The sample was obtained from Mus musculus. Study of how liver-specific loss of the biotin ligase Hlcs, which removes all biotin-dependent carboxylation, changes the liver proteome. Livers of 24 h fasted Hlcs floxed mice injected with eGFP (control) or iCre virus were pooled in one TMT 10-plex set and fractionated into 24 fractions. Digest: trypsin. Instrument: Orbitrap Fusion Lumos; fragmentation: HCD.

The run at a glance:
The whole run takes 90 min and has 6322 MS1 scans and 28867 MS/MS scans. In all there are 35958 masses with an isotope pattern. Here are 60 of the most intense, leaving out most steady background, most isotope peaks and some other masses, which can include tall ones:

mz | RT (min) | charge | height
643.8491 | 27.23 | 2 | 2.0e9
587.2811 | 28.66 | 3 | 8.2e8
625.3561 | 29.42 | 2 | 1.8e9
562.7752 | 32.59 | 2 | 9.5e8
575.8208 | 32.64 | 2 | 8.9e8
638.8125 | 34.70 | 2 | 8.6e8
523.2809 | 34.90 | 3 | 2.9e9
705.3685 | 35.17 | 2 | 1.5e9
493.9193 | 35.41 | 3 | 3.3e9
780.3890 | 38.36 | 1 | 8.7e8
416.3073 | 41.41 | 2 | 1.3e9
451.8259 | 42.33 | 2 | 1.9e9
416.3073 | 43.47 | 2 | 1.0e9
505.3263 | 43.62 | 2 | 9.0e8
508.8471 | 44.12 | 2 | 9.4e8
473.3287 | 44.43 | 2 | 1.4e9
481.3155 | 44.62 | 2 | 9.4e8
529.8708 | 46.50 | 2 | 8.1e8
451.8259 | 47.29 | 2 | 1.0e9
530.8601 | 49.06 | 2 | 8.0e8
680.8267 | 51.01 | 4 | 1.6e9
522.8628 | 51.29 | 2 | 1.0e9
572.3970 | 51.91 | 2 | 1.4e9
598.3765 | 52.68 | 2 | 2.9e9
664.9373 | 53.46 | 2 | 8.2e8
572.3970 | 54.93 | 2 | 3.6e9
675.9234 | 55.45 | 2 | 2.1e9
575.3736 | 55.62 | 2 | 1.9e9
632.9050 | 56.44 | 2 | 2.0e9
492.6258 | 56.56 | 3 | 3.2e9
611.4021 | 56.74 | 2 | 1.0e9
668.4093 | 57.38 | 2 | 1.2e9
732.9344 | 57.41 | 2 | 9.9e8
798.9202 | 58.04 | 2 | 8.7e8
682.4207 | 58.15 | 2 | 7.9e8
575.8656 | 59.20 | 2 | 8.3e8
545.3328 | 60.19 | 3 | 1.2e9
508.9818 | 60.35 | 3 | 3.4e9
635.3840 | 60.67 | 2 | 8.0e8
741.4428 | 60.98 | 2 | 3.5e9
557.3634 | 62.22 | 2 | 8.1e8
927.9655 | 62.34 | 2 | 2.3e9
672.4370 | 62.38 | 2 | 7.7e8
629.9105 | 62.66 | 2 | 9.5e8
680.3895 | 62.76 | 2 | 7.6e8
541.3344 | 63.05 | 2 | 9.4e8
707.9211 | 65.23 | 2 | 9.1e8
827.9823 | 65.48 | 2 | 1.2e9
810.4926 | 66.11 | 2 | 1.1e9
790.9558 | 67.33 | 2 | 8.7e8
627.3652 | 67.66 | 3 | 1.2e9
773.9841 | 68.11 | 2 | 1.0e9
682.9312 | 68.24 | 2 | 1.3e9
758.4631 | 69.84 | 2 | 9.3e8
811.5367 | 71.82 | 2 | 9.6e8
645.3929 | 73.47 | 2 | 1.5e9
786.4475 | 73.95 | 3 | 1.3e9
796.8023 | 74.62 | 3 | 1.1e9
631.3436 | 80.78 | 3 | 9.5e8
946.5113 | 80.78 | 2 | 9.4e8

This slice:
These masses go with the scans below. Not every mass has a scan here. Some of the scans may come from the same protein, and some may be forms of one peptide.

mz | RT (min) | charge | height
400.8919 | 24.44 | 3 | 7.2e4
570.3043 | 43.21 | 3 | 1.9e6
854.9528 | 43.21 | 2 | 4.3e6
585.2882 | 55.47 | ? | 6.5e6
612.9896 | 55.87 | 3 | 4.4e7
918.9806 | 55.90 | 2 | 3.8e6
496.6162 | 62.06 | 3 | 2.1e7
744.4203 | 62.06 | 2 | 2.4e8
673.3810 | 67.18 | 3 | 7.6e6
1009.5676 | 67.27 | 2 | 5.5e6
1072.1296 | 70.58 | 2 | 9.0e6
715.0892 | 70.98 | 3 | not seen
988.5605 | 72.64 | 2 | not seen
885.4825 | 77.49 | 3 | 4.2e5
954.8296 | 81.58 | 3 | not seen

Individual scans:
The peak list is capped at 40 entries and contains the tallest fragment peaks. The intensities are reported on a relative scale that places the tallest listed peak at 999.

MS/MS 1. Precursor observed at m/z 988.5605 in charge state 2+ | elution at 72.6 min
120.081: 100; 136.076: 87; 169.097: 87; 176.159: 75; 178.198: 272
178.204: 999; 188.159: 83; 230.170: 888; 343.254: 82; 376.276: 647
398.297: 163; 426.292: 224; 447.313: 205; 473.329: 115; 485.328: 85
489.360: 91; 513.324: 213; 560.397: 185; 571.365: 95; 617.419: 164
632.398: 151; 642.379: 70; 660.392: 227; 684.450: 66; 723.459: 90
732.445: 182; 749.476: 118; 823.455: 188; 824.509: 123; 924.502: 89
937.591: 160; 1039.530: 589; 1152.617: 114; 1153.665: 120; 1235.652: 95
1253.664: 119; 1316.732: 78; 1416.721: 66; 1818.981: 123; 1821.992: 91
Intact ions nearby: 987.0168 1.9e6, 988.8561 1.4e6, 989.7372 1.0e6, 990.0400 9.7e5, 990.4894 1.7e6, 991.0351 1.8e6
Fragment assignments:
* 230.170 = tag ion
* 376.276 = y1+
* 1039.530 = b7+
* 660.392 = b4+
* 426.292 = b2+
* 513.324 = b3+
* 447.313 = y2+
* 823.455 = b5+
* 560.397 = y3+
* 398.297 = a2+
* 937.591 = y6+
* 632.398 = a4+
* 824.509 = y5+
* 1153.665 = y8+
* 1253.664 = b9+
* 1152.617 = b8+
* 120.081 = imm F
* 1235.652 = b9-H2O+
* 723.459 = y4+
* 924.502 = b6+
* 136.076 = imm Y
* 485.328 = a3+
* 1316.732 = y9+
* 642.379 = b4-H2O+
* 1416.721 = b10+
Possible sequences:
  [+229.1629]-PVSFYTDITYLAK[+229.1629] [99%]

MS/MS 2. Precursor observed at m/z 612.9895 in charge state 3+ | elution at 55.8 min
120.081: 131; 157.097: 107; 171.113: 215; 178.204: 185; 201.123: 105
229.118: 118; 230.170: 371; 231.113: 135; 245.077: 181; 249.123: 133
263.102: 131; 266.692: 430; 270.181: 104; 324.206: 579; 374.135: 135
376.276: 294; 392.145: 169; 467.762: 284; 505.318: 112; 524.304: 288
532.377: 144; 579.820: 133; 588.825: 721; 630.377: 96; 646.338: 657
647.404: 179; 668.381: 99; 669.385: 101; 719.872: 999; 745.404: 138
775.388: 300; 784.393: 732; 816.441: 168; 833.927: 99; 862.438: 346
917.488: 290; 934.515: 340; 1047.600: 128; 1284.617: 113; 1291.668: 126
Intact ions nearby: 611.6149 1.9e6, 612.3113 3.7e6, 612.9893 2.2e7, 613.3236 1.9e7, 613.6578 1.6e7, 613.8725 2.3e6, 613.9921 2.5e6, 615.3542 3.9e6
Fragment assignments:
* 719.872 = y10++
* 784.393 = y11++
* 588.825 = y8++
* 646.338 = y9++
* 324.206 = y3++
* 266.692 = y2++
* 230.170 = tag ion
* 862.438 = y13++
* 934.515 = y6+
* 775.388 = y11-H2O++
* 376.276 = y1+
* 917.488 = y6-NH3+
* 524.304 = y7++
* 467.762 = y6++
* 171.113 = b2+
* 245.077 = int DE
* 647.404 = y3+
* 392.145 = int EFD
* 816.441 = y5-NH3+
* 532.377 = y2+
* 745.404 = y4-NH3+
* 374.135 = int EFD-H2O
* 579.820 = y8-H2O++
* 120.081 = imm F
* 263.102 = int FD
* 1047.600 = y7+
* 1291.668 = y9+
* 229.118 = int VE
* 157.097 = int GV
* 201.123 = int VE-CO
* 270.181 = b3+
* 833.927 = y12++
* 630.377 = y3-NH3+
Possible sequences:
  LGVEFDEITADDRK[+229.1629] [99%]

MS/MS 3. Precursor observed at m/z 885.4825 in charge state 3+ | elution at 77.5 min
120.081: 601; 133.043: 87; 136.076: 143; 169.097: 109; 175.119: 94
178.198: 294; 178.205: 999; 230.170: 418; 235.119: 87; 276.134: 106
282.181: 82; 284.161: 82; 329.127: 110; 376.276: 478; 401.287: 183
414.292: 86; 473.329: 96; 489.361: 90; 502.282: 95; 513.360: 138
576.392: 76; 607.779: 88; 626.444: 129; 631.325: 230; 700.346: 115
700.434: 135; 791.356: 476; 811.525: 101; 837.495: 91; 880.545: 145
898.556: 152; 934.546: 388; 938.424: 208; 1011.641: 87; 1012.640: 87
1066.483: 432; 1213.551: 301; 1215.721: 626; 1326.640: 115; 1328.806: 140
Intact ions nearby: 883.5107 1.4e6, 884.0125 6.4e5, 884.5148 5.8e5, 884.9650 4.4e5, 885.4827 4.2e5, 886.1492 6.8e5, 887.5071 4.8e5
Fragment assignments:
* 1215.721 = y11+
* 120.081 = imm F
* 791.356 = b5+
* 1066.483 = b7+
* 230.170 = tag ion
* 934.546 = y8+
* 1213.551 = b8+
* 631.325 = b4+
* 938.424 = b6+
* 401.287 = y3+
* 1328.806 = y12+
* 700.434 = y6+
* 1326.640 = b9+
* 169.097 = int PA
* 276.134 = int FQ
* 502.282 = b3+
* 175.119 = y1+
* 837.495 = y7+
* 133.043 = imm C(cam)
* 235.119 = int PH
* 282.181 = int LPA
Possible sequences:
  [+229.1629]-GSQEC[+57.0215]FQFILPALPHAIDLLR [99%]

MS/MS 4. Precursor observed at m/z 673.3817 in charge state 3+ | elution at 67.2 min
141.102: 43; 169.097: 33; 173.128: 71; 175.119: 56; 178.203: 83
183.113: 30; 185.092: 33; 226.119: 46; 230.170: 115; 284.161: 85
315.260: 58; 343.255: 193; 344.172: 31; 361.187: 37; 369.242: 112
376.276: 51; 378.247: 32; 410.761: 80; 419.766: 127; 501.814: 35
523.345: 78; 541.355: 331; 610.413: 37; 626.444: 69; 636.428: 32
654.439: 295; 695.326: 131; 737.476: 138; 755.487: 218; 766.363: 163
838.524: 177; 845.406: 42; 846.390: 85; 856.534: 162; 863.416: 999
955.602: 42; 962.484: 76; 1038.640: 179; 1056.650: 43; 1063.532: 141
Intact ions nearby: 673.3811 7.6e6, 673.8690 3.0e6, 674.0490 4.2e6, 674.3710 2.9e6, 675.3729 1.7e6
Fragment assignments:
* 863.416 = y7+
* 541.355 = b3+
* 654.439 = b4+
* 755.487 = b5+
* 343.255 = b1+
* 1038.640 = b8-H2O+
* 838.524 = b6-H2O+
* 766.363 = y6+
* 856.534 = b6+
* 1063.532 = y9+
* 737.476 = b5-H2O+
* 695.326 = y5+
* 230.170 = tag ion
* 846.390 = y7-NH3+
* 523.345 = b3-H2O+
* 962.484 = y8+
* 626.444 = a4+
* 315.260 = a1+
* 175.119 = y1+
* 226.119 = int PAG
* 141.102 = int PA-CO
* 1056.650 = b8+
* 955.602 = b7+
* 169.097 = int PA
* 636.428 = b4-H2O+
* 344.172 = y2-NH3+
Possible sequences:
  [+229.1629]-LPTITTVTVPAGYNWR [99%]

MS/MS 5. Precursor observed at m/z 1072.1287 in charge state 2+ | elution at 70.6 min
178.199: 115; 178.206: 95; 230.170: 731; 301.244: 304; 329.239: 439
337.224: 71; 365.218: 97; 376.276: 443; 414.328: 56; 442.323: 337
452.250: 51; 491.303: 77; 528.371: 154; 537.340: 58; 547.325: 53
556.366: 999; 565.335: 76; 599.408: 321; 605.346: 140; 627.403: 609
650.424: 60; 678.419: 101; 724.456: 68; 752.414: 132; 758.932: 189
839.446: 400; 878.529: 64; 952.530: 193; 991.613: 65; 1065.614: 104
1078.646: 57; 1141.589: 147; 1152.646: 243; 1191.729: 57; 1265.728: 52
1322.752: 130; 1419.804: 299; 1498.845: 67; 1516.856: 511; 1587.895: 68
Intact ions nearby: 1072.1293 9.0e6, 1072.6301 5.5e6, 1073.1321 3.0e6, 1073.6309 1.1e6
Fragment assignments:
* 556.366 = b3+
* 230.170 = tag ion
* 627.403 = b4+
* 1516.856 = y12+
* 376.276 = y1+
* 329.239 = b1+
* 839.446 = y5+
* 442.323 = b2+
* 599.408 = a4+
* 301.244 = a1+
* 1419.804 = y11+
* 1152.646 = y8+
* 952.530 = y6+
* 758.932 = y12++
* 528.371 = a3+
* 605.346 = y3+
* 752.414 = y4+
* 1322.752 = y10+
* 1065.614 = y7+
* 365.218 = int PPGI
* 491.303 = y2+
* 565.335 = int PPGISL
* 1587.895 = y13+
* 724.456 = b5+
* 1498.845 = y12-H2O+
* 991.613 = b8+
* 878.529 = b7+
* 1191.729 = b10+
* 1078.646 = b9+
* 414.328 = a2+
* 1265.728 = y9+
* 452.250 = int PPGIS
Possible sequences:
  [+229.1629]-VLNAPPGISLISFNDK[+229.1629] [99%]

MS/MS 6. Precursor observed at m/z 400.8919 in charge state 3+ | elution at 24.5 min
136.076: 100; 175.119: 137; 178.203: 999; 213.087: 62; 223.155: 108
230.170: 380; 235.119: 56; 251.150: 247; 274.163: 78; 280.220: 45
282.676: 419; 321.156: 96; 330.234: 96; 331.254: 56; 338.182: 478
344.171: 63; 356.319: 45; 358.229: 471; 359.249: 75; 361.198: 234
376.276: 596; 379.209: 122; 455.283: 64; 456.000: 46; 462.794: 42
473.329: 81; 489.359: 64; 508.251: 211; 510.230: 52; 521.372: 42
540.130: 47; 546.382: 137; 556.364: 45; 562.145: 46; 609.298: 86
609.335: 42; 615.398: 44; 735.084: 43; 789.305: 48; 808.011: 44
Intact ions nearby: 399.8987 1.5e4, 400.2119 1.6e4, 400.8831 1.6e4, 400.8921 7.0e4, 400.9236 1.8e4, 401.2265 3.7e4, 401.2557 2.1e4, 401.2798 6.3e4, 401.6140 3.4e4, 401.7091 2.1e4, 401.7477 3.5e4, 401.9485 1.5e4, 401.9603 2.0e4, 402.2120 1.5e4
Fragment assignments:
* 376.276 = y1+
* 230.170 = tag ion
* 251.150 = b2+
* 361.198 = b3-H2O+
* 508.251 = b4+
* 546.382 = y3+
* 379.209 = b3+
* 223.155 = a2+
* 359.249 = y1-NH3+
* 489.359 = y2+
Possible sequences:
  HLQEM[+15.9949]GLK[+229.1629] [99%]

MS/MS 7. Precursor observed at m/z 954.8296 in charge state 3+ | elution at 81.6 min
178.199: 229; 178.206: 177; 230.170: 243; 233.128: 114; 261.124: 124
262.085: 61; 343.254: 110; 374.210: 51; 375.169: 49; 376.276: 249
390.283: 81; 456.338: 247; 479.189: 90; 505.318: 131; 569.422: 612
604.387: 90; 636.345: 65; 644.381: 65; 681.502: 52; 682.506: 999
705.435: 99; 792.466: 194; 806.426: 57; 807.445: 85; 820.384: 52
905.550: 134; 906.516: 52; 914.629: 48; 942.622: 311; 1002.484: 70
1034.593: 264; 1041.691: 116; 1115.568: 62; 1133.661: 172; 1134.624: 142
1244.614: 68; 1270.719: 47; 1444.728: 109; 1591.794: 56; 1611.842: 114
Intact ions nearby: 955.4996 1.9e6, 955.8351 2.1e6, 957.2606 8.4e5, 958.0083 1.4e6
Fragment assignments:
* 230.170 = tag ion
* 1134.624 = b8+
* 1444.728 = y14+
* 807.445 = b5+
* 1002.484 = y10+
* 1244.614 = y12+
* 636.345 = b9++
* 644.381 = b4+
* 1115.568 = y11+
* 1591.794 = y15+
* 906.516 = b6+
Possible sequences:
  [+229.1629]-DIVSYVLDHFSIEISGGLGPTEER [85%]
  anything else [15%]

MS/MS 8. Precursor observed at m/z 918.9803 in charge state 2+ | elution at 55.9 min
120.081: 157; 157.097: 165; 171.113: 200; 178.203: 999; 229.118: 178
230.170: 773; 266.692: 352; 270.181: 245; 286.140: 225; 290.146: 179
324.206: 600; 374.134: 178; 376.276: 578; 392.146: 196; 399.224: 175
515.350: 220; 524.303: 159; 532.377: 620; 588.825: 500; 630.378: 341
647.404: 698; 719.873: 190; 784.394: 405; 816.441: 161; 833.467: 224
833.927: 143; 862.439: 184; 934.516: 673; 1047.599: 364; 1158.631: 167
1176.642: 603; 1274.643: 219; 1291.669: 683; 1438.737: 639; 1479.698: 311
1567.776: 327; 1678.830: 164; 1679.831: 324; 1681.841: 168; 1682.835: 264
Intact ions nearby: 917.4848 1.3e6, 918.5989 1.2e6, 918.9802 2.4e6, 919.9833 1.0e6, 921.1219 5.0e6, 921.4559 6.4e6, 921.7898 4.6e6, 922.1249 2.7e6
The same neutral mass as scan 2, at another charge and at about the same time. The peaks in common include that scan's y7+, y7++, y8++, y9+, y10++, y11++, y12++ and y13++.
Fragment assignments:
* 230.170 = tag ion
* 647.404 = y3+
* 1291.669 = y9+
* 934.516 = y6+
* 1438.737 = y10+
* 532.377 = y2+
* 1176.642 = y8+
* 376.276 = y1+
* 588.825 = y8++
* 784.394 = y11++
* 1047.599 = y7+
* 630.378 = y3-NH3+
* 1567.776 = y11+
* 270.181 = b3+
* 286.140 = int GVE
* 833.467 = y5+
* 515.350 = y2-NH3+
* 1274.643 = y9-NH3+
* 171.113 = b2+
* 392.146 = int EFD
* 719.873 = y10++
* 862.439 = y13++
* 374.134 = int EFD-H2O
* 229.118 = int VE
* 399.224 = b4+
* 1158.631 = y8-H2O+
* 157.097 = int GV
* 816.441 = y5-NH3+
* 524.303 = y7++
* 120.081 = imm F
* 833.927 = y12++
Possible sequences:
  LGVEFDEITADDRK[+229.1629] [99%]

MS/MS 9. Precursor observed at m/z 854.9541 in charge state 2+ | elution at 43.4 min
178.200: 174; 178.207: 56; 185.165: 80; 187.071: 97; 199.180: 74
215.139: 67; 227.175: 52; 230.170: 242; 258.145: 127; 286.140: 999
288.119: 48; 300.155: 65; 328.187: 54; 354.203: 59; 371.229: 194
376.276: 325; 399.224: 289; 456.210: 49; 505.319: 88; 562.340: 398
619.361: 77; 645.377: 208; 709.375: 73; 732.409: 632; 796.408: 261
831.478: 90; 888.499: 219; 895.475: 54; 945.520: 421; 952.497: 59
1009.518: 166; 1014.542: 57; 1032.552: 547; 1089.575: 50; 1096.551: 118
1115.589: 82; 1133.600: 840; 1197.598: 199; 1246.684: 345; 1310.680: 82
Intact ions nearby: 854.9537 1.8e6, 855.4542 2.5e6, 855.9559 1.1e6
Fragment assignments:
* 286.140 = b3+
* 1133.600 = y10-CH4SO+
* 732.409 = y5-CH4SO+
* 1032.552 = y9-CH4SO+
* 945.520 = y8-CH4SO+
* 562.340 = y3+
* 1246.684 = y11-CH4SO+
* 376.276 = y1+
* 399.224 = b4+
* 796.408 = y5+
* 230.170 = tag ion
* 888.499 = y7-CH4SO+
* 645.377 = y4-CH4SO+
* 1197.598 = y10+
* 371.229 = a4+
* 1009.518 = y8+
* 258.145 = a3+
* 1096.551 = y9+
* 187.071 = b2+
* 831.478 = y6-CH4SO+
* 505.319 = y2+
* 1310.680 = y11+
* 199.180 = int II-CO
* 709.375 = y4+
* 215.139 = int IT
* 952.497 = y7+
* 328.187 = int DVI
* 895.475 = y6+
* 227.175 = int II
Possible sequences:
  ADVIITSGGVSM[+15.9949]GEK[+229.1629] [99%]

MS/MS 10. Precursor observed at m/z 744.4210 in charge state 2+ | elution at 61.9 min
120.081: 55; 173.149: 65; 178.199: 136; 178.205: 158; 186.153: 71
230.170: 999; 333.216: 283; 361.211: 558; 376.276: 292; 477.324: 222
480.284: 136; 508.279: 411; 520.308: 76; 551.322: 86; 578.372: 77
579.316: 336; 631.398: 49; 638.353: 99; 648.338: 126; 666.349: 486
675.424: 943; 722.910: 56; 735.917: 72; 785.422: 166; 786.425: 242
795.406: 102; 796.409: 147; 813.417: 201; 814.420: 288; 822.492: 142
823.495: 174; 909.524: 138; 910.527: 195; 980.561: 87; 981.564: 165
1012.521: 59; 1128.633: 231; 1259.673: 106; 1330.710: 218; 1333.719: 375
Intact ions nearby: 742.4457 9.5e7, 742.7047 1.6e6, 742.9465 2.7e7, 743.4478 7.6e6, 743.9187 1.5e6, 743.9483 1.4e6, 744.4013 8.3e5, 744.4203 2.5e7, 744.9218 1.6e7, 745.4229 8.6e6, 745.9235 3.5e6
Fragment assignments:
* 230.170 = tag ion
* 675.424 = y4+
* 361.211 = b1+
* 666.349 = b4+
* 508.279 = b2+
* 579.316 = b3+
* 376.276 = y1+
* 333.216 = a1+
* 477.324 = y2+
* 813.417 = b5+
* 785.422 = a5+
* 822.492 = y5+
* 909.524 = y6+
* 480.284 = a2+
* 648.338 = b4-H2O+
* 795.406 = b5-H2O+
* 638.353 = a4+
* 980.561 = y7+
* 551.322 = a3+
* 578.372 = y3+
* 120.081 = imm F
Possible sequences:
  [+229.1629]-MFASFPTTK[+229.1629] [99%]

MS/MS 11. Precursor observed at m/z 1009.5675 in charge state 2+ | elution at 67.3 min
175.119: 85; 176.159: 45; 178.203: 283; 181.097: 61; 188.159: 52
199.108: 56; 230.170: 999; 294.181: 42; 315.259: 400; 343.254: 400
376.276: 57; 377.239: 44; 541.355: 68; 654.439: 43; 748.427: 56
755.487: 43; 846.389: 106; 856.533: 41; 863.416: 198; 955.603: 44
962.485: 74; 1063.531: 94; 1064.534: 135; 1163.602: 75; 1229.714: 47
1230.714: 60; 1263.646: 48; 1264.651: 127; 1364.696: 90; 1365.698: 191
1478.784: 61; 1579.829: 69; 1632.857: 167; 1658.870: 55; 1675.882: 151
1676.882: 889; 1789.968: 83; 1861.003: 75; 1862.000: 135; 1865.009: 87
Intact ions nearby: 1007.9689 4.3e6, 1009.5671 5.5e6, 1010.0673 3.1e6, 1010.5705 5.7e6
The same neutral mass as scan 4, at another charge and at about the same time. Shared peaks include that scan's b4+, b5+, b6+, b7+, y1+, y7+, y8+ and y9+.
Fragment assignments:
* 230.170 = tag ion
* 343.254 = b1+
* 315.259 = a1+
* 863.416 = y7+
* 1675.882 = y15+
* 846.389 = y7-NH3+
* 1063.531 = y9+
* 1364.696 = y12+
* 175.119 = y1+
* 962.485 = y8+
* 541.355 = b3+
* 1263.646 = y11+
* 955.603 = b7+
* 654.439 = b4+
* 755.487 = b5+
* 856.533 = b6+
Possible sequences:
  [+229.1629]-LPTITTVTVPAGYNWR [99%]

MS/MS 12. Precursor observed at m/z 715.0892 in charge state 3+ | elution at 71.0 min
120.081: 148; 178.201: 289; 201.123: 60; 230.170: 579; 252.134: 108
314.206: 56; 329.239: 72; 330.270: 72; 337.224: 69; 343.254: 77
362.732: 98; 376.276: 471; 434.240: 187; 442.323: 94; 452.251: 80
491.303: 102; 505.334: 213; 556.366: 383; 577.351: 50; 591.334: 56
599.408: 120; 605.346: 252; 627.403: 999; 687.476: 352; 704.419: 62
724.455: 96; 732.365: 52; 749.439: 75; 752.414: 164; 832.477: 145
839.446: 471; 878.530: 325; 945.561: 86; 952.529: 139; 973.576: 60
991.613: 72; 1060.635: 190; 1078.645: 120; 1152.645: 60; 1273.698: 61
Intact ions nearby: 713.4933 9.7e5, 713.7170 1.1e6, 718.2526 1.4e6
The same neutral mass as scan 5, at another charge and at about the same time. Recurring here: that scan's b9+, y1+, y2+, y3+, y4+, y5+, y6+ and y8+.
Fragment assignments:
* 627.403 = b4+
* 230.170 = tag ion
* 376.276 = y1+
* 839.446 = y5+
* 556.366 = b3+
* 878.530 = b7+
* 605.346 = y3+
* 1060.635 = b9-H2O+
* 752.414 = y4+
* 120.081 = imm F
* 952.529 = y6+
* 599.408 = a4+
* 1078.645 = b9+
* 252.134 = int PPG
* 491.303 = y2+
* 724.455 = b5+
* 442.323 = b2+
* 452.251 = int PPGIS
* 329.239 = b1+
* 991.613 = b8+
* 201.123 = int IS
* 1152.645 = y8+
* 314.206 = int ISL
Possible sequences:
  [+229.1629]-VLNAPPGISLISFNDK[+229.1629] [99%]

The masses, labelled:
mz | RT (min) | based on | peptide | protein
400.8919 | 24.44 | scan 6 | HLQEM[+15.9949]GLK[+229.1629] | Agxt
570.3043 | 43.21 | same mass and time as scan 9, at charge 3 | ADVIITSGGVSM[+15.9949]GEK[+229.1629] | Gphn
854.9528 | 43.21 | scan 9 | ADVIITSGGVSM[+15.9949]GEK[+229.1629] | Gphn
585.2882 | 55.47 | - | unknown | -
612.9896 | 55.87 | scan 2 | LGVEFDEITADDRK[+229.1629] | Fabp4
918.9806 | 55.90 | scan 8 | LGVEFDEITADDRK[+229.1629] | Fabp4
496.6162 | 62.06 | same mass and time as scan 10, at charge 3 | [+229.1629]-MFASFPTTK[+229.1629] | Hba-a1
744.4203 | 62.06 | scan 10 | [+229.1629]-MFASFPTTK[+229.1629] | Hba-a1
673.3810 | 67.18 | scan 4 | [+229.1629]-LPTITTVTVPAGYNWR | Agxt
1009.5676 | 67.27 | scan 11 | [+229.1629]-LPTITTVTVPAGYNWR | Agxt
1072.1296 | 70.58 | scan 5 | [+229.1629]-VLNAPPGISLISFNDK[+229.1629] | Agxt
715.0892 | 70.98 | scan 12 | [+229.1629]-VLNAPPGISLISFNDK[+229.1629] | Agxt
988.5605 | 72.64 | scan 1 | [+229.1629]-PVSFYTDITYLAK[+229.1629] | Agxt
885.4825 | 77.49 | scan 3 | [+229.1629]-GSQEC[+57.0215]FQFILPALPHAIDLLR | Gphn
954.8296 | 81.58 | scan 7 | [+229.1629]-DIVSYVLDHFSIEISGGLGPTEER | Agxt

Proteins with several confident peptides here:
- Scans 1, 4, 5, 6, 7, 11 and 12: 5 peptides of Alanine--glyoxylate aminotransferase (Agxt, O35423). These scans cover residues 232-247, 259-271, 323-330 and 340-379 of its 414 residues.
- Scans 3 and 9: 2 peptides of Gephyrin (Gphn, Q8BUV3). These scans cover residues 150-170 and 598-612 of its 769 residues.